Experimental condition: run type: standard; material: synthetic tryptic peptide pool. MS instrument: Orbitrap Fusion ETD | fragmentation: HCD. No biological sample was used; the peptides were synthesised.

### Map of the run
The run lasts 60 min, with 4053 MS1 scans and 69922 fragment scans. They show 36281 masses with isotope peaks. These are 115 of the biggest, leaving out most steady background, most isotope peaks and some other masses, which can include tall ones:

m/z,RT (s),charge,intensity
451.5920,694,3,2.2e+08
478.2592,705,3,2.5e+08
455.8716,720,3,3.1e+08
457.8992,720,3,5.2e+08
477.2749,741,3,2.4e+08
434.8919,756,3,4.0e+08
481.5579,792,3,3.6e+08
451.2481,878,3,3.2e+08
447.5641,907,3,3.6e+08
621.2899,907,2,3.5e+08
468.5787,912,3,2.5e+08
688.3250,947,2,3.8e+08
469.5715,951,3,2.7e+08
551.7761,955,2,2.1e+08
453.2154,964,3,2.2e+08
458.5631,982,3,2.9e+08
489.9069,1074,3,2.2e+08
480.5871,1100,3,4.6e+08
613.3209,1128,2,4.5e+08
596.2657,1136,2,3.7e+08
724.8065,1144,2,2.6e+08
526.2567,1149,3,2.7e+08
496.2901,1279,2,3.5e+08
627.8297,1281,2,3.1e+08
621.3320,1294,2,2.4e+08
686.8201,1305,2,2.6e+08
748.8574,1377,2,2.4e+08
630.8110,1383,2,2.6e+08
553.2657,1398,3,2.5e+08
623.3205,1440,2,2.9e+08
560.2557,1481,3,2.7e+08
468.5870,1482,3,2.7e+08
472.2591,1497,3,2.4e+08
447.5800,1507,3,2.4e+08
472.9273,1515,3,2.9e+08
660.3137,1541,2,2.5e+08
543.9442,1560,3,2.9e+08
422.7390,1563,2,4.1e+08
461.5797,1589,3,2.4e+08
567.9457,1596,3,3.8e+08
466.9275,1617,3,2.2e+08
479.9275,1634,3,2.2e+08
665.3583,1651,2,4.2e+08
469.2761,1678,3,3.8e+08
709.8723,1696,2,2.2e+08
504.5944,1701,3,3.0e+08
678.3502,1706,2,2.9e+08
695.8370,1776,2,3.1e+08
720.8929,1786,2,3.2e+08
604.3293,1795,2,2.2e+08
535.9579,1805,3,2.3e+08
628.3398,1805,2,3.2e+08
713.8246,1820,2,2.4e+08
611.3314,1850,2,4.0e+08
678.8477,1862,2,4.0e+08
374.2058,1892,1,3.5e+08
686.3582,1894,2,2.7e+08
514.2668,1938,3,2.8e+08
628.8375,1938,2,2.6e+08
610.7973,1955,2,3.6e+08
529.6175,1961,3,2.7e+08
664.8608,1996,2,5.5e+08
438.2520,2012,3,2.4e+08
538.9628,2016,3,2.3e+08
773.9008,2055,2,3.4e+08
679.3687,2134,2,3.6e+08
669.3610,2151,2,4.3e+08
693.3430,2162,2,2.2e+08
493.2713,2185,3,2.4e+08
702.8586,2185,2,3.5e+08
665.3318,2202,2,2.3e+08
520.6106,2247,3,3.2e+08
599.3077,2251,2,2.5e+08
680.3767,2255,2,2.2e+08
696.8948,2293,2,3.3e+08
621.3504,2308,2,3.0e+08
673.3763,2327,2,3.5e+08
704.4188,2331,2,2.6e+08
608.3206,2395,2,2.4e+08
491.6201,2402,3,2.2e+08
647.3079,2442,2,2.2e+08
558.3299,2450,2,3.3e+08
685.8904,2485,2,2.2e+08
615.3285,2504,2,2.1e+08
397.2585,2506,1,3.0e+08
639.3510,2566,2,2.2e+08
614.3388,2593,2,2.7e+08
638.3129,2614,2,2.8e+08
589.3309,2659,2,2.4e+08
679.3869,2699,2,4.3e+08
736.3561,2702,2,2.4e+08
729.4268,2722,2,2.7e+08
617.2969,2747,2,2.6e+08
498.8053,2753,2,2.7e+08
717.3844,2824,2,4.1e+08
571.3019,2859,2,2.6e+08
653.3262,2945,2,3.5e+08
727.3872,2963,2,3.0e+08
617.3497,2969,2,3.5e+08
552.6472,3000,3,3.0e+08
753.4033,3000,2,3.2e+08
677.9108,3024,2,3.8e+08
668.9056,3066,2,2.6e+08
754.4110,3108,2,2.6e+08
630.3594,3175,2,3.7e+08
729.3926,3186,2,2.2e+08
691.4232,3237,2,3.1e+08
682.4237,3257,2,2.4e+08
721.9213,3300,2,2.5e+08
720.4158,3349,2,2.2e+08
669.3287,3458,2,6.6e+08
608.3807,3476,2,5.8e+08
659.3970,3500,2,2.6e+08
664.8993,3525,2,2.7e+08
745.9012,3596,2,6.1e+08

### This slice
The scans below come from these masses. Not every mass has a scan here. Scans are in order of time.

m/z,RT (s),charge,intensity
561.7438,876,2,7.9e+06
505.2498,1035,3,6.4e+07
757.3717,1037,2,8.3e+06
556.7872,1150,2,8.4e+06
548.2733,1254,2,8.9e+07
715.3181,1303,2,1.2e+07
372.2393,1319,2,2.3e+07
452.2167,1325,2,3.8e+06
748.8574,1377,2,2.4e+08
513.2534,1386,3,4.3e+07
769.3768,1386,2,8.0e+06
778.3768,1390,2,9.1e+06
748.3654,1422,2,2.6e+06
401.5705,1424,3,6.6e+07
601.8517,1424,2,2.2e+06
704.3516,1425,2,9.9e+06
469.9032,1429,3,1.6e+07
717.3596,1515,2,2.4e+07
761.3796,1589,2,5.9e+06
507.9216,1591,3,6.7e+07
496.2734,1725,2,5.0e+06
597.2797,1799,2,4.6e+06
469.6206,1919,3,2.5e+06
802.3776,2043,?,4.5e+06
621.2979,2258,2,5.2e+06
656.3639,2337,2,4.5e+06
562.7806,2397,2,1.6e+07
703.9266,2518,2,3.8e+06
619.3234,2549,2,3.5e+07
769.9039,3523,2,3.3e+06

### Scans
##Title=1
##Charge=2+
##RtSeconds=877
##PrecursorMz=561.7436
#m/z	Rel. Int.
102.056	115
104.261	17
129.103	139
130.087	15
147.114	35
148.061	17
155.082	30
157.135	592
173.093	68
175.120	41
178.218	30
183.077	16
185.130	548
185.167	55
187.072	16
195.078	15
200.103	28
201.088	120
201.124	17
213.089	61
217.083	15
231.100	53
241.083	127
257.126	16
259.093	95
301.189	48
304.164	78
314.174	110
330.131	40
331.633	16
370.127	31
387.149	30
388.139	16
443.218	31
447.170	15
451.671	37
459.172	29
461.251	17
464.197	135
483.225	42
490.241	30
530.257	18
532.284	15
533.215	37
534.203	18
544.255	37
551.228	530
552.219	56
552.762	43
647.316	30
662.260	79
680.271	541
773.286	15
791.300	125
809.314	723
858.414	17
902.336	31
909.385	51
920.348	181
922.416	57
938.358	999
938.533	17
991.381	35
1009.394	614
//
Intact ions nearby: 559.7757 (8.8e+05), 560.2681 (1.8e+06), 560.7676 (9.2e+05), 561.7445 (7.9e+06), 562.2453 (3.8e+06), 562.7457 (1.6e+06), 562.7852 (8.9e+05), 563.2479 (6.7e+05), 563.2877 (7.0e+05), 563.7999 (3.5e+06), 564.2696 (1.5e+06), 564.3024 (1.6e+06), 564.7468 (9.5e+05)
Annotation:
- 148.061: y(1)
- 304.164: y(2)
- 464.197: y(3)
- 551.228: y(4)
- 680.271: y(5)
- 809.314: y(6)
- 938.358: y(7)
- 1009.394: y(8)
- 185.130: b(2)
- 314.174: b(3)
- 443.218: b(4)
- 447.170: y(3)-NH3
- 533.215: y(4)-H2O
- 534.203: y(4)-NH3
- 662.260: y(5)-H2O
- 331.633: y(5)-H2O 2+
- 791.300: y(6)-H2O
- 920.348: y(7)-H2O
- 991.381: y(8)-H2O
- 157.135: a(2)
- 173.093: int AE-CO
- 183.077: int AE-H2O
- 201.088: int AE
- 217.083: int ES
- 231.100: int EE-CO
- 241.083: int EE-H2O
- 259.093: int EE
- 330.131: int AEE
- 370.127: int EEE-H2O
- 388.139: int EEE
- 459.172: int AEEE
- 102.056: immonium E
Proposed peptide: LAEEESC[+57.0215]RE (0.99)

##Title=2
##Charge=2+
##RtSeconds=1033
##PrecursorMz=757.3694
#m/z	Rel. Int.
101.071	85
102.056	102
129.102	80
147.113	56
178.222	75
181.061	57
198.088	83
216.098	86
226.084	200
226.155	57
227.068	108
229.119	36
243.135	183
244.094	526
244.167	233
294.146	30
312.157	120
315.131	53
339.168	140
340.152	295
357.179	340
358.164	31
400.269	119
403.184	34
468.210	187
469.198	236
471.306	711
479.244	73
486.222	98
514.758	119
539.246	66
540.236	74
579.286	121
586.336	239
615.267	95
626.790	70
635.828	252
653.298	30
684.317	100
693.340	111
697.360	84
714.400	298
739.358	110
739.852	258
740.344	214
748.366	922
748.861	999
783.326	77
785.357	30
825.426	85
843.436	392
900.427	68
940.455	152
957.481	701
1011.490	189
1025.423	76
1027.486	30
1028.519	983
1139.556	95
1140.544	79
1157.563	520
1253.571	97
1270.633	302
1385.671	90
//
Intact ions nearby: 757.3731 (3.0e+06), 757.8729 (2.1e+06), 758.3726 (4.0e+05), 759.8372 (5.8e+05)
Annotation:
- 147.113: y(1)
- 244.167: y(2)
- 400.269: y(3)
- 471.306: y(4)
- 586.336: y(5)
- 714.400: y(6)
- 843.436: y(7)
- 957.481: y(8)
- 479.244: y(8) 2+
- 1028.519: y(9)
- 514.758: y(9) 2+
- 1157.563: y(10)
- 579.286: y(10) 2+
- 635.828: y(11) 2+
- 1385.671: y(12)
- 693.340: y(12) 2+
- 244.094: b(2)
- 357.179: b(3)
- 486.222: b(4)
- 684.317: b(12) 2+
- 129.102: y(1)-H2O
- 226.155: y(2)-H2O
- 697.360: y(6)-NH3
- 825.426: y(7)-H2O
- 940.455: y(8)-NH3
- 1011.490: y(9)-NH3
- 1139.556: y(10)-H2O
- 1140.544: y(10)-NH3
- 226.084: b(2)-H2O
- 227.068: b(2)-NH3
- 339.168: b(3)-H2O
- 340.152: b(3)-NH3
- 468.210: b(4)-H2O
- 469.198: b(4)-NH3
- 539.246: b(5)-H2O
- 540.236: b(5)-NH3
- 653.298: b(6)-H2O
- 783.326: b(7)-NH3
- 1025.423: b(9)-H2O
- 626.790: b(11)-H2O 2+
- 101.071: a(1)
- 216.098: a(2)
- 748.366: precursor-H2O 2+
- 748.861: precursor-NH3 2+
- 229.119: int DL
- 243.135: int LE
- 315.131: int EAN
- 358.164: int DLE
- 102.056: immonium E
Proposed peptide: QDLEANEQDARPK (0.99)

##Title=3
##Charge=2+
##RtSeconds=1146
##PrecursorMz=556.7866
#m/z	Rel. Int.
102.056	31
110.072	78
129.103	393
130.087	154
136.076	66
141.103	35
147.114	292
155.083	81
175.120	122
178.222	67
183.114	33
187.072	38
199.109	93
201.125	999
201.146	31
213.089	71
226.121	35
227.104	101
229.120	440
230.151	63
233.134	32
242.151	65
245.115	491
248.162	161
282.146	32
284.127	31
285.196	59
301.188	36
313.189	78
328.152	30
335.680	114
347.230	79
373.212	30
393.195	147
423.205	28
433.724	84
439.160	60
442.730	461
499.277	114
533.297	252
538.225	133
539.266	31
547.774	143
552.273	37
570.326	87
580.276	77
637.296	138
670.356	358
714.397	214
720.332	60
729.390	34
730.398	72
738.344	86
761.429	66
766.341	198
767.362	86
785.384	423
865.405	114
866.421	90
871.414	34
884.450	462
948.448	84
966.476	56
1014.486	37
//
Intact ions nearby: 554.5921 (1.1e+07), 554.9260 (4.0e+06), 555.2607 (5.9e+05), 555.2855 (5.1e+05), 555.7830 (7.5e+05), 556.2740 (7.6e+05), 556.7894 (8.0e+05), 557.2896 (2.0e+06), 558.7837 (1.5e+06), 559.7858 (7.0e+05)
Annotation:
- 147.114: y(1)
- 248.162: y(2)
- 347.230: y(3)
- 533.297: y(5)
- 670.356: y(6)
- 335.680: y(6) 2+
- 785.384: y(7)
- 393.195: y(7) 2+
- 884.450: y(8)
- 442.730: y(8) 2+
- 499.277: y(9) 2+
- 229.120: b(2)
- 580.276: b(5)
- 637.296: b(6)
- 766.341: b(7)
- 865.405: b(8)
- 129.103: y(1)-H2O
- 130.087: y(1)-NH3
- 230.151: y(2)-H2O
- 433.724: y(8)-H2O 2+
- 948.448: b(9)-H2O
- 201.125: a(2)
- 552.273: a(5)
- 738.344: a(7)
- 547.774: precursor-H2O 2+
- 187.072: int GE
- 423.205: int HGEV
- 439.160: int DHGE
- 102.056: immonium E
- 110.072: immonium H
- 866.421: b(8) M+1
Proposed peptide: DIVDHGEVTK (0.99)

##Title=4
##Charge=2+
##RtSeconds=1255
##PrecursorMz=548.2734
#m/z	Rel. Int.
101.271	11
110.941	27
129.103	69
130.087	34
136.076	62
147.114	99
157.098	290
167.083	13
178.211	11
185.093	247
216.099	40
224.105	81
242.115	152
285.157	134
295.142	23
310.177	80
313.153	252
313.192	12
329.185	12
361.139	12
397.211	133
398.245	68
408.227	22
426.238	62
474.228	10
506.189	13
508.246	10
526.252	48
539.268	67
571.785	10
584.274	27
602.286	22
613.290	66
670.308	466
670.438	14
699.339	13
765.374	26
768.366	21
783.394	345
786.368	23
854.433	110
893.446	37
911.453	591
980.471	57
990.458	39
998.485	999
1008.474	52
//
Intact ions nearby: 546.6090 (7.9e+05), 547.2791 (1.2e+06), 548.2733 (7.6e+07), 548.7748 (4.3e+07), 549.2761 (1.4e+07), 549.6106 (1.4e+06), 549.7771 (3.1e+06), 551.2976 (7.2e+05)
Annotation:
- 147.114: y(1)
- 310.177: y(2)
- 397.211: y(3)
- 526.252: y(4)
- 613.290: y(5)
- 670.308: y(6)
- 783.394: y(7)
- 854.433: y(8)
- 911.453: y(9)
- 998.485: y(10)
- 185.093: b(2)
- 242.115: b(3)
- 313.153: b(4)
- 426.238: b(5)
- 699.339: b(8)
- 786.368: b(9)
- 129.103: y(1)-H2O
- 130.087: y(1)-NH3
- 508.246: y(4)-H2O
- 893.446: y(9)-H2O
- 980.471: y(10)-H2O
- 167.083: b(2)-H2O
- 224.105: b(3)-H2O
- 295.142: b(4)-H2O
- 408.227: b(5)-H2O
- 157.098: a(2)
- 285.157: a(4)
- 398.245: a(5)
- 539.268: precursor-H2O 2+
- 216.099: int SGA
- 329.185: int SGAL
- 361.139: int GSES
- 136.076: immonium Y
Proposed peptide: PSGALGSESYK (0.99)

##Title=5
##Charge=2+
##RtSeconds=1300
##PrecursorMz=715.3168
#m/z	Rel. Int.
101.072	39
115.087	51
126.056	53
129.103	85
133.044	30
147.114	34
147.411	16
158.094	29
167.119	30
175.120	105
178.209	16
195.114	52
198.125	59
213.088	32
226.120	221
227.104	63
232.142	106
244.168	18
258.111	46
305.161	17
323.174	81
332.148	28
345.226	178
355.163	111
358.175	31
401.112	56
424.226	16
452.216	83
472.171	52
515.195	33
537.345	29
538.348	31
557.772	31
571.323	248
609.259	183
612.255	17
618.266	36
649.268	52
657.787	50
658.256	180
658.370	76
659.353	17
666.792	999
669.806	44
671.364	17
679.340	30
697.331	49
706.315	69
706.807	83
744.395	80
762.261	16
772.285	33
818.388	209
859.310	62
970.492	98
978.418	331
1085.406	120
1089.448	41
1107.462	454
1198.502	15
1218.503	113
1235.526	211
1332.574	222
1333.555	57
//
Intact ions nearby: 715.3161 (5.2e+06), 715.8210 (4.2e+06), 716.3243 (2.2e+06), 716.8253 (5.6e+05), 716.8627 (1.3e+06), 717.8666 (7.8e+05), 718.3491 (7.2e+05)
Annotation:
- 175.120: y(1)
- 232.142: y(2)
- 345.226: y(3)
- 571.323: y(5)
- 818.388: y(7)
- 978.418: y(8)
- 1107.462: y(9)
- 1235.526: y(10)
- 618.266: y(10) 2+
- 1332.574: y(11)
- 666.792: y(11) 2+
- 195.114: b(2)
- 323.174: b(3)
- 452.216: b(4)
- 612.255: b(5)
- 772.285: b(6)
- 859.310: b(7)
- 1085.406: b(9)
- 1198.502: b(10)
- 158.094: y(1)-NH3
- 1089.448: y(9)-H2O
- 1218.503: y(10)-NH3
- 609.259: y(10)-H2O 2+
- 657.787: y(11)-H2O 2+
- 305.161: b(3)-H2O
- 167.119: a(2)
- 424.226: a(4)
- 706.315: precursor-H2O 2+
- 706.807: precursor-NH3 2+
- 198.125: int PQ-CO
- 226.120: int PQ
- 227.104: int PE
- 258.111: int QE
- 355.163: int PQE
- 515.195: int PQEC[+57.0215]
- 762.261: int PQEC[+57.0215]C[+57.0215]S
- 101.072: immonium Q
- 133.044: immonium C(cam)
Proposed peptide: PPQEC[+57.0215]C[+57.0215]SPELGR (0.99)

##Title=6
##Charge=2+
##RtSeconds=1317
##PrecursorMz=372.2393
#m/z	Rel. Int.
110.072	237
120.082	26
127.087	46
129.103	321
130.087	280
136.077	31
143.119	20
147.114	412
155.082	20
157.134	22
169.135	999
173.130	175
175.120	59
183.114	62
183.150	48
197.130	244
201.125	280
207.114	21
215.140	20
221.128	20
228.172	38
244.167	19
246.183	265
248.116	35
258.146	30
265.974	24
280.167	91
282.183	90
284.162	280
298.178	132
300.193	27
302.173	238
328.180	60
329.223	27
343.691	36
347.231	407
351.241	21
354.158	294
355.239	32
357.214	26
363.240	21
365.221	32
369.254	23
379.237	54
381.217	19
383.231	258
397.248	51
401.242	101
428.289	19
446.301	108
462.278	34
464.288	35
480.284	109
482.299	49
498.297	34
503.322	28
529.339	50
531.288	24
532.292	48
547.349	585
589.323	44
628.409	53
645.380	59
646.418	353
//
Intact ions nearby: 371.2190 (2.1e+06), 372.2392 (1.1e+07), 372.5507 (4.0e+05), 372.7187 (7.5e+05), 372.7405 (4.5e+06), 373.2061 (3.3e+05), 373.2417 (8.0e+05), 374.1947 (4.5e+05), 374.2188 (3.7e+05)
Annotation:
- 147.114: y(1)
- 246.183: y(2)
- 347.231: y(3)
- 446.301: y(4)
- 547.349: y(5)
- 646.418: y(6)
- 197.130: b(2)
- 298.178: b(3)
- 397.248: b(4)
- 498.297: b(5)
- 129.103: y(1)-H2O
- 130.087: y(1)-NH3
- 228.172: y(2)-H2O
- 329.223: y(3)-H2O
- 428.289: y(4)-H2O
- 215.140: y(4)-NH3 2+
- 529.339: y(5)-H2O
- 628.409: y(6)-H2O
- 280.167: b(3)-H2O
- 379.237: b(4)-H2O
- 480.284: b(5)-H2O
- 169.135: a(2)
- 369.254: a(4)
- 173.130: int VT-CO
- 183.114: int VT-H2O
- 201.125: int VT
- 282.183: int VTV-H2O
- 284.162: int TVT-H2O
- 300.193: int VTV
- 302.173: int TVT
- 401.242: int VTVT
Proposed peptide: PVTVTVK (0.99)

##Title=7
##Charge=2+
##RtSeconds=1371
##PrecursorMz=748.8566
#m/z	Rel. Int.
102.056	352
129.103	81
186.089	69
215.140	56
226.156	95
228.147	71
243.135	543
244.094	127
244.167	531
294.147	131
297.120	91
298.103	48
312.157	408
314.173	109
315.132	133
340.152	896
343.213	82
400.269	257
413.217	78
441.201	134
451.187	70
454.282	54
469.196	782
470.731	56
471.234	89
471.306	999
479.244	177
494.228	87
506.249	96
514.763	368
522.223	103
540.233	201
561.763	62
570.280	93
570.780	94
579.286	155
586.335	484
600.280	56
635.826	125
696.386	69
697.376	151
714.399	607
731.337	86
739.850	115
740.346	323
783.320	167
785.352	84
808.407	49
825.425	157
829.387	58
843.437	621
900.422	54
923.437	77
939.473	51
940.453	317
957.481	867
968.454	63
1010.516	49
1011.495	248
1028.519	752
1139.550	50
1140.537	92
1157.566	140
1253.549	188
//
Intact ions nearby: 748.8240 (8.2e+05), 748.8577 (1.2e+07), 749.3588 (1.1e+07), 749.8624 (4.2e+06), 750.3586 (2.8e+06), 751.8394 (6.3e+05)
Compared with scan 2, the neutral mass is about 17.03 Da lighter. Recurring here: scan 2's y(7), y(8), y(8) 2+, y(9), y(9) 2+, y(10), y(10) 2+ and y(11) 2+. Moved by the same mass: that scan's b(3) to 340.152, b(4) to 469.196.
Annotation:
- 244.167: y(2)
- 400.269: y(3)
- 471.306: y(4)
- 586.335: y(5)
- 714.399: y(6)
- 843.437: y(7)
- 957.481: y(8)
- 479.244: y(8) 2+
- 1028.519: y(9)
- 514.763: y(9) 2+
- 1157.566: y(10)
- 579.286: y(10) 2+
- 635.826: y(11) 2+
- 340.152: b(3)
- 469.196: b(4)
- 540.233: b(5)
- 783.320: b(7)
- 1253.549: b(11)
- 129.103: y(1)-H2O
- 226.156: y(2)-H2O
- 454.282: y(4)-NH3
- 696.386: y(6)-H2O
- 825.425: y(7)-H2O
- 413.217: y(7)-H2O 2+
- 939.473: y(8)-H2O
- 940.453: y(8)-NH3
- 470.731: y(8)-NH3 2+
- 1010.516: y(9)-H2O
- 1011.495: y(9)-NH3
- 506.249: y(9)-NH3 2+
- 1139.550: y(10)-H2O
- 1140.537: y(10)-NH3
- 570.280: y(10)-H2O 2+
- 451.187: b(4)-H2O
- 522.223: b(5)-H2O
- 312.157: a(3)
- 441.201: a(4)
- 739.850: precursor-H2O 2+
- 740.346: precursor-NH3 2+
- 186.089: int AN
- 215.140: int LE-CO
- 228.147: int AR
- 243.135: int LE
- 244.094: int NE
- 297.120: int EAN-H2O
- 314.173: int LEA
- 315.132: int EAN
- 471.234: int QDAR
- 102.056: immonium E
- 570.780: y(10)-H2O 2+ M+1
Proposed peptide: [-17.0265]-QDLEANEQDARPK (0.99)

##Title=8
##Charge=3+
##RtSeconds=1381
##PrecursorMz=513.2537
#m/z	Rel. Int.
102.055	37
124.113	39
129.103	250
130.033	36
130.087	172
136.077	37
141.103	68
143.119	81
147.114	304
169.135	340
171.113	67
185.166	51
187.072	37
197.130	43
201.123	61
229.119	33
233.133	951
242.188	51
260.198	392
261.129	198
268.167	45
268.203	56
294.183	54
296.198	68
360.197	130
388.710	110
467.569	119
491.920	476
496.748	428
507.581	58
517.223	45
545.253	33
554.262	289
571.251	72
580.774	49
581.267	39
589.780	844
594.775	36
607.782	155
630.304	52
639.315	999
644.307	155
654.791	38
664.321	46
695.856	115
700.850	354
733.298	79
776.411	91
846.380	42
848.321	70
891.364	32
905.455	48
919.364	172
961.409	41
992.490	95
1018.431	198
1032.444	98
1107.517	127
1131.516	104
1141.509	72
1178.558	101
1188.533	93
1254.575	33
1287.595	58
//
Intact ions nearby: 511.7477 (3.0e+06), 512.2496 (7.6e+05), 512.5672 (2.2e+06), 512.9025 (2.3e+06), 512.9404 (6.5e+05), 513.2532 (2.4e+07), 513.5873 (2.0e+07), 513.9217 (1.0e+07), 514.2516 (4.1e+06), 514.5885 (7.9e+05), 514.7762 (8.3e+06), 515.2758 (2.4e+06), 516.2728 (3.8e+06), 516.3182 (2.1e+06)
Annotation:
- 147.114: y(1)
- 260.198: y(2)
- 776.411: y(6)
- 388.710: y(6) 2+
- 905.455: y(7)
- 992.490: y(8)
- 496.748: y(8) 2+
- 1107.517: y(9)
- 554.262: y(9) 2+
- 1178.558: y(10)
- 589.780: y(10) 2+
- 639.315: y(11) 2+
- 695.856: y(12) 2+
- 261.129: b(2)
- 360.197: b(3)
- 129.103: y(1)-H2O
- 130.087: y(1)-NH3
- 242.188: y(2)-H2O
- 545.253: y(9)-H2O 2+
- 580.774: y(10)-H2O 2+
- 581.267: y(10)-NH3 2+
- 630.304: y(11)-H2O 2+
- 197.130: b(2)-CH4SO
- 296.198: b(3)-CH4SO
- 233.133: a(2)
- 491.920: precursor-CH4SO 3+
- 507.581: precursor-NH3 3+
- 143.119: int VA-CO
- 171.113: int VA
- 187.072: int AD
- 517.223: int EC[+57.0215]RA
- 102.055: immonium E
Proposed peptide: M[+15.9949]IVADSEC[+57.0215]RAELK (0.99)

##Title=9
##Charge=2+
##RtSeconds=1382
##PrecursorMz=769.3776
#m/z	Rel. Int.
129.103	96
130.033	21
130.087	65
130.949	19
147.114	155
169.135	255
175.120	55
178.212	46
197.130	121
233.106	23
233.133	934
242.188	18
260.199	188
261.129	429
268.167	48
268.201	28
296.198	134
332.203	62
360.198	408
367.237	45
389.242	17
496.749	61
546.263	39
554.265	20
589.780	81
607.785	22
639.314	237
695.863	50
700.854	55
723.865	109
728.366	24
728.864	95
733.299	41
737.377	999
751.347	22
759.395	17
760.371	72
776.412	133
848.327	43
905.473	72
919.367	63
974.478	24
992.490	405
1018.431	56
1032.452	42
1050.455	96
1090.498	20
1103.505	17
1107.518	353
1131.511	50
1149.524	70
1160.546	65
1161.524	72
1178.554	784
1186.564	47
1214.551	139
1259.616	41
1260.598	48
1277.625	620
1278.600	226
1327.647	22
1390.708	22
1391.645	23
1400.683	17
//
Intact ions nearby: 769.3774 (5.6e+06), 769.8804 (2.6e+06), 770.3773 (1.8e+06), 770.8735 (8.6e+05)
Same neutral mass as scan 8, in a different charge state and at about the same time. The peaks in common include scan 8's y(8), y(8) 2+, y(9), y(9) 2+, y(10), y(10) 2+, y(11) 2+ and y(12) 2+.
Annotation:
- 147.114: y(1)
- 260.199: y(2)
- 389.242: y(3)
- 776.412: y(6)
- 992.490: y(8)
- 496.749: y(8) 2+
- 1107.518: y(9)
- 554.265: y(9) 2+
- 1178.554: y(10)
- 589.780: y(10) 2+
- 1277.625: y(11)
- 639.314: y(11) 2+
- 1390.708: y(12)
- 695.863: y(12) 2+
- 261.129: b(2)
- 360.198: b(3)
- 546.263: b(5)
- 1391.645: b(12)
- 129.103: y(1)-H2O
- 130.087: y(1)-NH3
- 242.188: y(2)-H2O
- 974.478: y(8)-H2O
- 1090.498: y(9)-NH3
- 1160.546: y(10)-H2O
- 1161.524: y(10)-NH3
- 1259.616: y(11)-H2O
- 1260.598: y(11)-NH3
- 197.130: b(2)-CH4SO
- 296.198: b(3)-CH4SO
- 367.237: b(4)-CH4SO
- 1214.551: b(11)-CH4SO
- 1327.647: b(12)-CH4SO
- 233.133: a(2)
- 332.203: a(3)
- 737.377: precursor-CH4SO 2+
- 760.371: precursor-H2O 2+
Proposed peptide: M[+15.9949]IVADSEC[+57.0215]RAELK (0.99)

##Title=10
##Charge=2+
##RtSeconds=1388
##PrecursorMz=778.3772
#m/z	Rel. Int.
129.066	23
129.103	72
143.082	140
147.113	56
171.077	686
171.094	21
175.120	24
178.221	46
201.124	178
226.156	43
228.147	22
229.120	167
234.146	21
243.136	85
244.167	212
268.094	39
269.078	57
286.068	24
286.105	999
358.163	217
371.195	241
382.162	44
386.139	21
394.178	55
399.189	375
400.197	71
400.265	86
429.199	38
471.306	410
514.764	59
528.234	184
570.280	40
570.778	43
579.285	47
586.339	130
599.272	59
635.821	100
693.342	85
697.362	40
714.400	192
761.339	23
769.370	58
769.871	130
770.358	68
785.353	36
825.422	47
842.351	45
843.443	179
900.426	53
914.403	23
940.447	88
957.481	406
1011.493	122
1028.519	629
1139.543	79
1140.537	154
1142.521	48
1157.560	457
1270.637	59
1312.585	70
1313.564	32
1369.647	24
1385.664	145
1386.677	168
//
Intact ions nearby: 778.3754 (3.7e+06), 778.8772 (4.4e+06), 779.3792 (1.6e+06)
Against scan 2, this peptide measures about 42.02 Da heavier. The peaks in common include that scan's y(8), y(9), y(9) 2+, y(10), y(10) 2+, y(11) 2+, y(12) and y(12) 2+. Shifted by that mass: scan 2's b(2) to 286.105, b(3) to 399.189, b(4) to 528.234.
Annotation:
- 147.113: y(1)
- 244.167: y(2)
- 400.265: y(3)
- 471.306: y(4)
- 586.339: y(5)
- 714.400: y(6)
- 843.443: y(7)
- 957.481: y(8)
- 1028.519: y(9)
- 514.764: y(9) 2+
- 1157.560: y(10)
- 579.285: y(10) 2+
- 1270.637: y(11)
- 635.821: y(11) 2+
- 1385.664: y(12)
- 693.342: y(12) 2+
- 171.077: b(1)
- 286.105: b(2)
- 399.189: b(3)
- 528.234: b(4)
- 599.272: b(5)
- 842.351: b(7)
- 1312.585: b(11)
- 129.103: y(1)-H2O
- 226.156: y(2)-H2O
- 697.362: y(6)-NH3
- 825.422: y(7)-H2O
- 940.447: y(8)-NH3
- 1011.493: y(9)-NH3
- 1139.543: y(10)-H2O
- 1140.537: y(10)-NH3
- 570.280: y(10)-H2O 2+
- 570.778: y(10)-NH3 2+
- 268.094: b(2)-H2O
- 269.078: b(2)-NH3
- 382.162: b(3)-NH3
- 143.082: a(1)
- 371.195: a(3)
- 769.370: precursor-H2O 2+
- 201.124: int DL-CO
- 228.147: int AR
- 229.120: int DL
- 243.136: int LE
- 358.163: int DLE
- 429.199: int DLEA
- 400.197: b(3) M+1
- 1386.677: y(12) M+1
Proposed peptide: [+42.0106]-QDLEANEQDARPK (0.90)

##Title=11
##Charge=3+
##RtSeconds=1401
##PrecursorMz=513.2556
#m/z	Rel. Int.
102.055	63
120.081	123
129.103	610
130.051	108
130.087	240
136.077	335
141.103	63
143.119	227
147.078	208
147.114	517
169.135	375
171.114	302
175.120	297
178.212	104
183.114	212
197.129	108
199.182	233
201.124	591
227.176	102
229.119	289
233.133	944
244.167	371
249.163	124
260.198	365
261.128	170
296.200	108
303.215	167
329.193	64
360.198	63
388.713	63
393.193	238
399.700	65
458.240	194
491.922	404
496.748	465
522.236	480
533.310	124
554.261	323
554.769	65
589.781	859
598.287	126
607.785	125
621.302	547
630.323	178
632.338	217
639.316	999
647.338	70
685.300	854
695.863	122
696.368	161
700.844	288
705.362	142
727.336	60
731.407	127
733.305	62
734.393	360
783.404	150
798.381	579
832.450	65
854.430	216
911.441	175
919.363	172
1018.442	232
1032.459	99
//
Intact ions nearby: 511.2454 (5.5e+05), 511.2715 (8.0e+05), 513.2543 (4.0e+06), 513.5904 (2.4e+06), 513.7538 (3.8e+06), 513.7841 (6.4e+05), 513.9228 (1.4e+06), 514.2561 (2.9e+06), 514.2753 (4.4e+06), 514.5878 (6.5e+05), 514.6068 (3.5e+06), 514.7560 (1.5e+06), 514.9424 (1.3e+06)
Same neutral mass as scan 9, at another charge and at about the same time. The peaks in common include that scan's b(3), y(1), y(2), y(8) 2+, y(9) 2+, y(10) 2+, y(11) 2+ and y(12) 2+.
Annotation:
- 147.114: y(1)
- 260.198: y(2)
- 388.713: y(6) 2+
- 496.748: y(8) 2+
- 554.261: y(9) 2+
- 589.781: y(10) 2+
- 639.316: y(11) 2+
- 695.863: y(12) 2+
- 261.128: b(2)
- 360.198: b(3)
- 129.103: y(1)-H2O
- 130.087: y(1)-NH3
- 197.129: b(2)-CH4SO
- 296.200: b(3)-CH4SO
- 233.133: a(2)
- 491.922: precursor-CH4SO 3+
- 102.055: immonium E
- 554.769: y(9) 2+ M+1
- 696.368: y(12) 2+ M+1
Proposed peptide: M[+15.9949]IVADSEC[+57.0215]RAELK (0.99)

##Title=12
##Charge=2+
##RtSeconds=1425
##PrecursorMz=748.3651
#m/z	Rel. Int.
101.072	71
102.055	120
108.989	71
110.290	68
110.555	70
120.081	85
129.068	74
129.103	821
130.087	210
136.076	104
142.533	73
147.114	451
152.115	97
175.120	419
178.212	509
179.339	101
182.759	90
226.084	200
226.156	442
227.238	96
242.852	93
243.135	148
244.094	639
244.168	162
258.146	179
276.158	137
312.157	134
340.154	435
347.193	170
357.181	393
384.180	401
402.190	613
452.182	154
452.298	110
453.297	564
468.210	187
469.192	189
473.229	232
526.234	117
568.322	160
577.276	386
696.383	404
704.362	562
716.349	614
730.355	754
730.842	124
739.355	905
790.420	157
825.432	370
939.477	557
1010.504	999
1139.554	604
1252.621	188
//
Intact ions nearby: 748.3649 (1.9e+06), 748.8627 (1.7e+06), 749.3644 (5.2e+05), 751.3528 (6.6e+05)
Annotation: nothing assigned
Proposed peptide: not identified

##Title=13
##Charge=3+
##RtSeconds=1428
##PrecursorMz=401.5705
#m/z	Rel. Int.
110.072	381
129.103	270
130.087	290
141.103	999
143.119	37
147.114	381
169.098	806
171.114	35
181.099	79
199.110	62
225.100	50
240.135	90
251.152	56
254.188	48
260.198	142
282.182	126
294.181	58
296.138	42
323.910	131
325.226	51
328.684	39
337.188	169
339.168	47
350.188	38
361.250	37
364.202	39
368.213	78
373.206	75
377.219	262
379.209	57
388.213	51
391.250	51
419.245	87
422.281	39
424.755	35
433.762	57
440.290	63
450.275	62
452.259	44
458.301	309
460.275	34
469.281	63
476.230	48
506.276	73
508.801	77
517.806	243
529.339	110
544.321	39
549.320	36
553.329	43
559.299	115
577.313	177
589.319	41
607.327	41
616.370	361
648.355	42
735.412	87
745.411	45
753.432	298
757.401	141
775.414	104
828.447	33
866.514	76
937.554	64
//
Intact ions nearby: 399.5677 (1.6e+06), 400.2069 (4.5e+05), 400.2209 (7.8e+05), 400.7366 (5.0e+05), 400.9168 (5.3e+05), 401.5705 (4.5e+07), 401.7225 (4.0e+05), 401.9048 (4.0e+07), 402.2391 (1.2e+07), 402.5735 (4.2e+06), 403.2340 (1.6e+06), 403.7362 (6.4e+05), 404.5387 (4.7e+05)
Annotation:
- 147.114: y(1)
- 260.198: y(2)
- 361.250: y(3)
- 458.301: y(4)
- 529.339: y(5)
- 616.370: y(6)
- 753.432: y(7)
- 377.219: y(7) 2+
- 866.514: y(8)
- 433.762: y(8) 2+
- 937.554: y(9)
- 469.281: y(9) 2+
- 517.806: y(10) 2+
- 553.329: y(11) 2+
- 169.098: b(2)
- 337.188: b(4)
- 450.275: b(5)
- 745.411: b(8)
- 373.206: b(8) 2+
- 129.103: y(1)-H2O
- 130.087: y(1)-NH3
- 440.290: y(4)-H2O
- 735.412: y(7)-H2O
- 368.213: y(7)-H2O 2+
- 424.755: y(8)-H2O 2+
- 460.275: y(9)-H2O 2+
- 508.801: y(10)-H2O 2+
- 544.321: y(11)-H2O 2+
- 328.684: b(7)-H2O 2+
- 364.202: b(8)-H2O 2+
- 141.103: a(2)
- 422.281: a(5)
- 171.114: int PT-CO
- 181.099: int PT-H2O
- 199.110: int PT
- 225.100: int HS
- 240.135: int APA
- 251.152: int IH
- 282.182: int PAI
- 296.138: int HSA
- 419.245: int PAIH
- 506.276: int PAIHS
- 577.313: int PAIHSA
- 110.072: immonium H
Proposed peptide: PAPAIHSAPTIK (0.99)

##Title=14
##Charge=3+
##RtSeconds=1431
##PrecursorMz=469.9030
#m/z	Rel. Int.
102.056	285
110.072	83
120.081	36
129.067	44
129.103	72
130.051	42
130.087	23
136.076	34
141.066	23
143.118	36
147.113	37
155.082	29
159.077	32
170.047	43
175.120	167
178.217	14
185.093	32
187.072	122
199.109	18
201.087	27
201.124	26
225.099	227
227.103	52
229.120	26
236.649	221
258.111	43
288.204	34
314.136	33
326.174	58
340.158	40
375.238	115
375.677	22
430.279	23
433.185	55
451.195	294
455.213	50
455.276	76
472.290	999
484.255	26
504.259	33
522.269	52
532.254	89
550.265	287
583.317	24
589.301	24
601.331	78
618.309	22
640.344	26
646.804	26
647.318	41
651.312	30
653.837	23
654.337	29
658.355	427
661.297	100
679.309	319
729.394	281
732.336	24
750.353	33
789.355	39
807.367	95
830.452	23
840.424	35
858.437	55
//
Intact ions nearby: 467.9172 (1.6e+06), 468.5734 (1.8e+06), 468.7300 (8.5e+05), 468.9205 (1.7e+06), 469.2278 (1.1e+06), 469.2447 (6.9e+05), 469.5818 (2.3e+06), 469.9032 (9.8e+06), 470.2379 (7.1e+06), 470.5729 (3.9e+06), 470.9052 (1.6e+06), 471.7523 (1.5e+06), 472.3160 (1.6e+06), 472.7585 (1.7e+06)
Annotation:
- 175.120: y(1)
- 288.204: y(2)
- 375.238: y(3)
- 472.290: y(4)
- 236.649: y(4) 2+
- 601.331: y(5)
- 658.355: y(6)
- 729.394: y(7)
- 858.437: y(8)
- 225.099: b(2)
- 451.195: b(4)
- 550.265: b(5)
- 679.309: b(6)
- 340.158: b(6) 2+
- 750.353: b(7)
- 375.677: b(7) 2+
- 807.367: b(8)
- 640.344: y(6)-H2O
- 840.424: y(8)-H2O
- 433.185: b(4)-H2O
- 532.254: b(5)-H2O
- 661.297: b(6)-H2O
- 732.336: b(7)-H2O
- 789.355: b(8)-H2O
- 522.269: a(5)
- 651.312: a(6)
- 129.067: int AG
- 159.077: int GE-CO
- 185.093: int SP
- 187.072: int GE
- 199.109: int PE-CO
- 201.087: int EA
- 201.124: int SL
- 227.103: int PE
- 229.120: int EV
- 258.111: int EAG
- 314.136: int SPE
- 326.174: int PEV
- 455.213: int PEVE
- 102.056: immonium E
- 110.072: immonium H
Proposed peptide: HSPEVEAGEPSLR (0.99)

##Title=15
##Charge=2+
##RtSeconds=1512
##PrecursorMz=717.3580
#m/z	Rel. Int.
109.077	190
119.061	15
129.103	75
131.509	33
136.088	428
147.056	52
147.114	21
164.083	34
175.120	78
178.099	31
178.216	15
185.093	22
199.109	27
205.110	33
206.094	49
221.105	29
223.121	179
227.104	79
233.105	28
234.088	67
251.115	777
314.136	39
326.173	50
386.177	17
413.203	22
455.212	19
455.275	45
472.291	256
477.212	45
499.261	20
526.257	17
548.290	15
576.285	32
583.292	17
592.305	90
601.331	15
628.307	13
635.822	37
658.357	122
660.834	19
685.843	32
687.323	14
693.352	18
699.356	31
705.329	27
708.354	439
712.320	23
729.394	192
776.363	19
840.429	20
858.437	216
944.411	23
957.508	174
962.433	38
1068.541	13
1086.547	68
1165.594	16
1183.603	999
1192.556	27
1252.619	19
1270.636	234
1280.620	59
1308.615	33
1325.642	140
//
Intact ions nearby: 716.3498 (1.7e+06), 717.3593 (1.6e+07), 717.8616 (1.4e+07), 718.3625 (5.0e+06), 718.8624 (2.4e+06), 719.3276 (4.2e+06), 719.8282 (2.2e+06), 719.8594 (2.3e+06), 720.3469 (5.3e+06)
Against scan 14, this peptide measures about 26.01 Da heavier. The peaks in common include scan 14's y(1), y(4), y(5), y(6), y(7) and y(8). Shifted by that mass: that scan's b(2) to 251.115, b(4) to 477.212, b(5) to 576.285, b(6) to 705.329, b(7) to 776.363.
Annotation:
- 175.120: y(1)
- 472.291: y(4)
- 601.331: y(5)
- 658.357: y(6)
- 729.394: y(7)
- 858.437: y(8)
- 957.508: y(9)
- 1086.547: y(10)
- 1183.603: y(11)
- 592.305: y(11) 2+
- 1270.636: y(12)
- 635.822: y(12) 2+
- 164.083: b(1)
- 251.115: b(2)
- 477.212: b(4)
- 576.285: b(5)
- 705.329: b(6)
- 776.363: b(7)
- 962.433: b(9)
- 840.429: y(8)-H2O
- 1068.541: y(10)-H2O
- 1165.594: y(11)-H2O
- 1252.619: y(12)-H2O
- 233.105: b(2)-H2O
- 944.411: b(9)-H2O
- 136.088: a(1)
- 223.121: a(2)
- 548.290: a(5)
- 708.354: precursor-H2O 2+
- 185.093: int SP
- 199.109: int PE-CO
- 227.104: int PE
- 314.136: int SPE
- 326.173: int PEV
- 413.203: int SPEV
- 455.212: int PEVE
- 526.257: int PEVEA
Proposed peptide: [+26.0157]-HSPEVEAGEPSLR (0.65)

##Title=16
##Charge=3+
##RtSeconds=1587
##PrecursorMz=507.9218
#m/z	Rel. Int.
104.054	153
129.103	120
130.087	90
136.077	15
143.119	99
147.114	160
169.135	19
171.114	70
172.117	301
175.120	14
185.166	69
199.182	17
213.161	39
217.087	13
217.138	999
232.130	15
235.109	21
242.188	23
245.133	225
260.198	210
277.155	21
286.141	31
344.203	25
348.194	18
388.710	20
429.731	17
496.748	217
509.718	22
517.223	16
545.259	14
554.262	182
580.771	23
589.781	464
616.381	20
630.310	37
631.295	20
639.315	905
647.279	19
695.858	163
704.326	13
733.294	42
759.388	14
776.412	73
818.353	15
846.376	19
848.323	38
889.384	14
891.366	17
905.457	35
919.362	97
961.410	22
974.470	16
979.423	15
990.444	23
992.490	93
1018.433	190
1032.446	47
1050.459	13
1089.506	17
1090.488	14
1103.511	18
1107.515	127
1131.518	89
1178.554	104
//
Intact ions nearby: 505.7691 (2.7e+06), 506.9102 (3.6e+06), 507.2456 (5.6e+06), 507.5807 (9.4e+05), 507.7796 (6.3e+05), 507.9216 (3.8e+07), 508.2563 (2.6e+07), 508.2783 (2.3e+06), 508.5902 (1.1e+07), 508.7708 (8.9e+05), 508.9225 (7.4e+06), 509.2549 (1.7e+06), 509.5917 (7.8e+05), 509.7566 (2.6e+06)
Relative to scan 8, the neutral mass is about 16.00 Da lighter. Recurring here: that scan's y(8), y(8) 2+, y(9), y(9) 2+, y(10), y(10) 2+, y(11) 2+ and y(12) 2+. Shifted by that mass: that scan's b(2) to 245.133, b(3) to 344.203.
Annotation:
- 147.114: y(1)
- 260.198: y(2)
- 616.381: y(5)
- 776.412: y(6)
- 388.710: y(6) 2+
- 905.457: y(7)
- 992.490: y(8)
- 496.748: y(8) 2+
- 1107.515: y(9)
- 554.262: y(9) 2+
- 1178.554: y(10)
- 589.781: y(10) 2+
- 639.315: y(11) 2+
- 695.858: y(12) 2+
- 245.133: b(2)
- 344.203: b(3)
- 129.103: y(1)-H2O
- 130.087: y(1)-NH3
- 242.188: y(2)-H2O
- 759.388: y(6)-NH3
- 974.470: y(8)-H2O
- 1089.506: y(9)-H2O
- 1090.488: y(9)-NH3
- 545.259: y(9)-H2O 2+
- 580.771: y(10)-H2O 2+
- 630.310: y(11)-H2O 2+
- 217.138: a(2)
- 143.119: int VA-CO
- 171.114: int VA
- 185.166: int IV-CO
- 213.161: int IV
- 217.087: int SE
- 286.141: int VAD
- 517.223: int EC[+57.0215]RA
- 104.054: immonium M
Proposed peptide: MIVADSEC[+57.0215]RAELK (0.99)

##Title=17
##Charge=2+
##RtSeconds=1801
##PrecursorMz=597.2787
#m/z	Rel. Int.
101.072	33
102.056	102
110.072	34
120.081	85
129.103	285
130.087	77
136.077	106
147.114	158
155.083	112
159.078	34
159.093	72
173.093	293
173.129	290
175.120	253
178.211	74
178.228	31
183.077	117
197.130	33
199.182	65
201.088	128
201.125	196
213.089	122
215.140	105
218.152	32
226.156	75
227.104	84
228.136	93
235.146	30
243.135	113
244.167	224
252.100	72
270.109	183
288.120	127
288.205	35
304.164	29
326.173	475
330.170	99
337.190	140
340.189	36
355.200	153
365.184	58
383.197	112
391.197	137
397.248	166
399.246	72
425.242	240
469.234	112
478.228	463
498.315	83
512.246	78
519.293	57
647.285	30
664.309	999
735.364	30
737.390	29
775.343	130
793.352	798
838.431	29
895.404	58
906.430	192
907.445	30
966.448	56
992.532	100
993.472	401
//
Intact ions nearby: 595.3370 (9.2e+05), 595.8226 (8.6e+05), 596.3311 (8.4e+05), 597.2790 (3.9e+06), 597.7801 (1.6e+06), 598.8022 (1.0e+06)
Annotation:
- 175.120: y(1)
- 304.164: y(2)
- 391.197: y(3)
- 478.228: y(4)
- 664.309: y(5)
- 793.352: y(6)
- 906.430: y(7)
- 993.472: y(8)
- 201.088: b(2)
- 288.120: b(3)
- 647.285: y(5)-NH3
- 775.343: y(6)-H2O
- 183.077: b(2)-H2O
- 270.109: b(3)-H2O
- 383.197: b(4)-H2O
- 102.056: a(1)
- 173.093: a(2)
- 159.078: int AS
- 173.129: int SL-CO
- 201.125: int SL
- 215.140: int LE-CO
- 243.135: int LE
- 330.170: int SLE
- 159.093: immonium W
- 907.445: y(7) M+1
Proposed peptide: EASLEWSSER (0.99)

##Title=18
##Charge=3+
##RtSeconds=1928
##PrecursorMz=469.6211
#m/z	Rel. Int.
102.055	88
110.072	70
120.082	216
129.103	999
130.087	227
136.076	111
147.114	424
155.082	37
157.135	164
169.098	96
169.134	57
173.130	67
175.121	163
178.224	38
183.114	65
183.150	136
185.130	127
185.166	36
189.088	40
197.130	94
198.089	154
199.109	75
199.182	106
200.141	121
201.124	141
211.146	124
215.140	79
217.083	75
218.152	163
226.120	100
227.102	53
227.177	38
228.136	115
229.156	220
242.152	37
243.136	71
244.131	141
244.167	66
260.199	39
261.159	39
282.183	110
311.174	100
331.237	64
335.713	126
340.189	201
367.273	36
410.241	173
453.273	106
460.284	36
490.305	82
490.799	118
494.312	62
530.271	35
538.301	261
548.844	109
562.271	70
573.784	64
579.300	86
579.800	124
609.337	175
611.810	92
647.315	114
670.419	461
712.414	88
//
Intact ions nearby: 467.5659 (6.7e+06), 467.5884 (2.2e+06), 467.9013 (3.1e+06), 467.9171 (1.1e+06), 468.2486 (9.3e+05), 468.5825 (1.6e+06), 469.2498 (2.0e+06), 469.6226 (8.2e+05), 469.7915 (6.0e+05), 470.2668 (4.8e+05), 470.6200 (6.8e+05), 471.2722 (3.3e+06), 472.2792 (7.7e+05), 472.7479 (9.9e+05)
Annotation:
- 147.114: y(1)
- 218.152: y(2)
- 331.237: y(3)
- 460.284: y(4)
- 670.419: y(6)
- 335.713: y(6) 2+
- 548.844: y(10) 2+
- 198.089: b(2)
- 311.174: b(3)
- 410.241: b(4)
- 538.301: b(5)
- 609.337: b(6)
- 129.103: y(1)-H2O
- 130.087: y(1)-NH3
- 200.141: y(2)-H2O
- 201.124: y(2)-NH3
- 490.305: y(9)-H2O 2+
- 490.799: y(9)-NH3 2+
- 282.183: int S[-18.0106]IV
- 340.189: int PLE
- 453.273: int PLEI
- 102.055: immonium E
Proposed peptide: QS[-18.0106]IVQAKPLEIAK (0.70)

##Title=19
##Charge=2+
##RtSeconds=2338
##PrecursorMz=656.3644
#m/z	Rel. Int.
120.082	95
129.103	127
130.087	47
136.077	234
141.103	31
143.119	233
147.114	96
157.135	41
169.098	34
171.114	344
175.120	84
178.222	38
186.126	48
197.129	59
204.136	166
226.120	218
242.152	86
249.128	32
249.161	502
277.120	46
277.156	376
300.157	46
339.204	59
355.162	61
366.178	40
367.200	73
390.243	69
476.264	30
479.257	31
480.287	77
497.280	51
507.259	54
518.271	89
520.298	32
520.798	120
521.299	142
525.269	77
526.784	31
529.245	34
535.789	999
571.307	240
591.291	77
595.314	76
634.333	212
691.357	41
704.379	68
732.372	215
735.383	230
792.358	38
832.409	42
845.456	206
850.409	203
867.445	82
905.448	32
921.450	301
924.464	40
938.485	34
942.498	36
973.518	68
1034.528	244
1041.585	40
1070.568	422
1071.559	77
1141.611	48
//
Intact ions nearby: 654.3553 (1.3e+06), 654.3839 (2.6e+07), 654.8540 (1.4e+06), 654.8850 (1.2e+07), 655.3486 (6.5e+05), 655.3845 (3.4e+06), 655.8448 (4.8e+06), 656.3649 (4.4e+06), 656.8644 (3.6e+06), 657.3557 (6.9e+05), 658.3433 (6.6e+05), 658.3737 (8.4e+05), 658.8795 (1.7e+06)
Annotation:
- 147.114: y(1)
- 204.136: y(2)
- 367.200: y(3)
- 480.287: y(4)
- 595.314: y(5)
- 732.372: y(6)
- 845.456: y(7)
- 973.518: y(8)
- 1070.568: y(9)
- 535.789: y(9) 2+
- 1141.611: y(10)
- 571.307: y(10) 2+
- 171.114: b(2)
- 242.152: b(3)
- 339.204: b(4)
- 129.103: y(1)-H2O
- 130.087: y(1)-NH3
- 186.126: y(2)-H2O
- 526.784: y(9)-H2O 2+
- 143.119: a(2)
- 141.103: int AP-CO
- 169.098: int AP
- 226.120: int PQ
- 249.161: int LY-CO
- 277.156: int LY
- 366.178: int IHD
- 476.264: int PQIH
- 479.257: int IHDL
- 529.245: int HDLY
- 591.291: int PQIHD
- 704.379: int PQIHDL
- 136.077: immonium Y
- 1071.559: y(9) M+1
Proposed peptide: GLAPQIHDLYGK (0.90)

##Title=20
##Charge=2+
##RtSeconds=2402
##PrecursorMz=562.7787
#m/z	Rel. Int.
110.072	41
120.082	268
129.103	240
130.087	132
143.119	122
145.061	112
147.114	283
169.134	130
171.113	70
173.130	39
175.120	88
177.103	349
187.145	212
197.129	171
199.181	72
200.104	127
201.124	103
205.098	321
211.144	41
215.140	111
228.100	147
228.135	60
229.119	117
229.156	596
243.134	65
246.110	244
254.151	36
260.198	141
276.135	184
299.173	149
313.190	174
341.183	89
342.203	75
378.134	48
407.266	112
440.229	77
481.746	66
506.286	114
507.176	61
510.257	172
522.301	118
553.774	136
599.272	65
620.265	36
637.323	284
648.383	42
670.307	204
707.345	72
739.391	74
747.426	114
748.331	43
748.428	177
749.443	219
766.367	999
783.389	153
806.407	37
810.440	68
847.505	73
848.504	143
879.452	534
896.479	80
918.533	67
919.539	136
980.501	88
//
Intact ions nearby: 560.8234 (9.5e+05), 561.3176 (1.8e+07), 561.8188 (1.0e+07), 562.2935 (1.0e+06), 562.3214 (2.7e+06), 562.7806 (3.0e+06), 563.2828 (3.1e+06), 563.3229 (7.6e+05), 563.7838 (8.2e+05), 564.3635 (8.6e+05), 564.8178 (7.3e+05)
Annotation:
- 147.114: y(1)
- 260.198: y(2)
- 407.266: y(3)
- 522.301: y(4)
- 637.323: y(5)
- 766.367: y(6)
- 879.452: y(7)
- 440.229: y(7) 2+
- 980.501: y(8)
- 145.061: b(2)
- 246.110: b(3)
- 129.103: y(1)-H2O
- 130.087: y(1)-NH3
- 481.746: y(8)-H2O 2+
- 510.257: y(9)-H2O 2+
- 228.100: b(3)-H2O
- 341.183: b(4)-H2O
- 553.774: precursor-H2O 2+
- 187.145: int TL-CO
- 197.129: int TL-H2O
- 215.140: int TL
- 243.134: int LE
- 378.134: int DDF
- 507.176: int EDDF
- 120.082: immonium F
Proposed peptide: SGTLEDDFLK (0.99)

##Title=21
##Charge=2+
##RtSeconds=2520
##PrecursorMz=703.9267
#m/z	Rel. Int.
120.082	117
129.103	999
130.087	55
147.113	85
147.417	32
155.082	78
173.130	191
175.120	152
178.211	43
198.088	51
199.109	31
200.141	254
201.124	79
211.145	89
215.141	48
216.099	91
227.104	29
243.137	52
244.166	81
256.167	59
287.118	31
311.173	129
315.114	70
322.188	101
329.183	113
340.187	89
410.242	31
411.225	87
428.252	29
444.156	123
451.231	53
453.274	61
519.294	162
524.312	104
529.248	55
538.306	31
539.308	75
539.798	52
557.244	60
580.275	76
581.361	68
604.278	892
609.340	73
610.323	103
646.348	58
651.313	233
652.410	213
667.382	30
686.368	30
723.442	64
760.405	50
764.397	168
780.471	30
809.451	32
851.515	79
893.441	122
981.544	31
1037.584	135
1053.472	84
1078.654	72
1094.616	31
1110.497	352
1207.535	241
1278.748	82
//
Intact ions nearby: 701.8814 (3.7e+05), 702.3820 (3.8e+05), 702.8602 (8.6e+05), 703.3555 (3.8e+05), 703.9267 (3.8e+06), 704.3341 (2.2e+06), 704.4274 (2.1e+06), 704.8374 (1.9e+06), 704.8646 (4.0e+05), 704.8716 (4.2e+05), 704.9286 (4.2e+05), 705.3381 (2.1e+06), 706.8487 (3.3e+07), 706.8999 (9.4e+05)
Annotation: nothing assigned
Proposed peptide: no peptide assigned

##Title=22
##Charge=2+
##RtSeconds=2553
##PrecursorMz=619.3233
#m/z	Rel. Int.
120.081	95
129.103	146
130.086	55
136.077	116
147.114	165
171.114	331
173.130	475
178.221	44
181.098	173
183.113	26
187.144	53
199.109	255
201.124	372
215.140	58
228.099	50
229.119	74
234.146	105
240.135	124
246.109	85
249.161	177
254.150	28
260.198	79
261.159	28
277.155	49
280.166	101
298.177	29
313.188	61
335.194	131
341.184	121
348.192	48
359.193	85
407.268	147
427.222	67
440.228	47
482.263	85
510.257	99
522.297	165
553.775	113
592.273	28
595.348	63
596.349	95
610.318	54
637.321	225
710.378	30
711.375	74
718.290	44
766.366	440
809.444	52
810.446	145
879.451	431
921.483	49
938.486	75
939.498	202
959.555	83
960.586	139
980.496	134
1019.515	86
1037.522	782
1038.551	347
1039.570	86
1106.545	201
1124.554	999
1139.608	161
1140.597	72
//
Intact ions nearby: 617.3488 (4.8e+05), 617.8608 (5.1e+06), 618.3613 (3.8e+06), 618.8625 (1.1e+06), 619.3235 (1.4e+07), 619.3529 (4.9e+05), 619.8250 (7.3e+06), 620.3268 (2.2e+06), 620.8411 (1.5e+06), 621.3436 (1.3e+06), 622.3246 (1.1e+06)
Against scan 20, this peptide measures about 113.09 Da heavier. Recurring here: scan 20's y(2), y(3), y(4), y(5), y(6), y(7), y(7) 2+ and y(8). Shifted by that mass: that scan's b(3) to 359.193 (b(4) here).
Annotation:
- 147.114: y(1)
- 260.198: y(2)
- 407.268: y(3)
- 522.297: y(4)
- 637.321: y(5)
- 766.366: y(6)
- 879.451: y(7)
- 440.228: y(7) 2+
- 980.496: y(8)
- 1037.522: y(9)
- 1124.554: y(10)
- 201.124: b(2)
- 359.193: b(4)
- 129.103: y(1)-H2O
- 130.086: y(1)-NH3
- 1019.515: y(9)-H2O
- 510.257: y(9)-H2O 2+
- 1106.545: y(10)-H2O
- 553.775: y(10)-H2O 2+
- 183.113: b(2)-H2O
- 240.135: b(3)-H2O
- 341.184: b(4)-H2O
- 173.130: a(2)
- 610.318: precursor-H2O 2+
- 187.144: int TL-CO
- 215.140: int TL
- 228.099: int SGT-H2O
- 246.109: int SGT
- 261.159: int FL
- 120.081: immonium F
Proposed peptide: ISGTLEDDFLK (0.99)

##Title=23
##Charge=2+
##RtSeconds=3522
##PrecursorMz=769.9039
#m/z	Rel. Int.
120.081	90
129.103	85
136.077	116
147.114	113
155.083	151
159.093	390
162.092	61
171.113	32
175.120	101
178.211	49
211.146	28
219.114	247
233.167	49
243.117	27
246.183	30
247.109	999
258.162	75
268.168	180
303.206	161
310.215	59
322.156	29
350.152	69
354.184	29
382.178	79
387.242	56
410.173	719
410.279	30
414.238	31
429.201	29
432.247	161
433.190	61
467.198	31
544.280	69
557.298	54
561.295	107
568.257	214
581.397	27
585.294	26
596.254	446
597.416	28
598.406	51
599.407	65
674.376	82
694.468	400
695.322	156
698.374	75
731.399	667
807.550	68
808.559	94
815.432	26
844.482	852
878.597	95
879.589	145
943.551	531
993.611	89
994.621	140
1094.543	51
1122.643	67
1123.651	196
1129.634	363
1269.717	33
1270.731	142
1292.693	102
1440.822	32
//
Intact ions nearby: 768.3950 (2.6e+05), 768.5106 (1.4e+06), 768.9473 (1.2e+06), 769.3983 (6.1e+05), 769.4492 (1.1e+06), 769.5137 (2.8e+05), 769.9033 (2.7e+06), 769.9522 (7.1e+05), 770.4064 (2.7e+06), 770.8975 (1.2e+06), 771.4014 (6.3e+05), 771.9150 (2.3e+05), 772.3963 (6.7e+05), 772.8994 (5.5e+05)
Annotation:
- 147.114: y(1)
- 246.183: y(2)
- 303.206: y(3)
- 432.247: y(4)
- 561.295: y(5)
- 674.376: y(6)
- 731.399: y(7)
- 844.482: y(8)
- 943.551: y(9)
- 1129.634: y(10)
- 1292.693: y(11)
- 247.109: b(2)
- 410.173: b(3)
- 596.254: b(4)
- 695.322: b(5)
- 129.103: y(1)-H2O
- 414.238: y(4)-H2O
- 162.092: a(1)
- 219.114: a(2)
- 382.178: a(3)
- 568.257: a(4)
- 171.113: int IG
- 322.156: int YW-CO
- 350.152: int YW
- 429.201: int GLEE
- 136.077: immonium Y
- 159.093: immonium W
Proposed peptide: [+26.0157]-YGYWVIGLEEGVK (0.90)

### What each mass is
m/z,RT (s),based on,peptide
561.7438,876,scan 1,LAEEESC[+57.0215]RE
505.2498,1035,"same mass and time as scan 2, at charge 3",QDLEANEQDARPK
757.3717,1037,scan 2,QDLEANEQDARPK
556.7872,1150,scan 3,DIVDHGEVTK
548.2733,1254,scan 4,PSGALGSESYK
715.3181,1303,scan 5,PPQEC[+57.0215]C[+57.0215]SPELGR
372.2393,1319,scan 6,PVTVTVK
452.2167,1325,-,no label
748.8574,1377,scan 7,[-17.0265]-QDLEANEQDARPK
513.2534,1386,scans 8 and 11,M[+15.9949]IVADSEC[+57.0215]RAELK
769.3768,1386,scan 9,M[+15.9949]IVADSEC[+57.0215]RAELK
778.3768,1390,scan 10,[+42.0106]-QDLEANEQDARPK
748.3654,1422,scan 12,no label
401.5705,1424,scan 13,PAPAIHSAPTIK
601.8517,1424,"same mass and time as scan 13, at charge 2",PAPAIHSAPTIK
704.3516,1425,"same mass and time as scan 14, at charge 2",HSPEVEAGEPSLR
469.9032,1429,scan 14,HSPEVEAGEPSLR
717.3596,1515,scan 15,[+26.0157]-HSPEVEAGEPSLR (uncertain)
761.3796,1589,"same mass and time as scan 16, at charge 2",MIVADSEC[+57.0215]RAELK
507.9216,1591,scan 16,MIVADSEC[+57.0215]RAELK
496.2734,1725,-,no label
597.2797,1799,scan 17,EASLEWSSER
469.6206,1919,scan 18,QS[-18.0106]IVQAKPLEIAK (uncertain)
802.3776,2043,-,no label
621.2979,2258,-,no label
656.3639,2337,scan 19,GLAPQIHDLYGK
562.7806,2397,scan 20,SGTLEDDFLK
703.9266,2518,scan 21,no label
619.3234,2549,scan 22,ISGTLEDDFLK
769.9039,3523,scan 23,[+26.0157]-YGYWVIGLEEGVK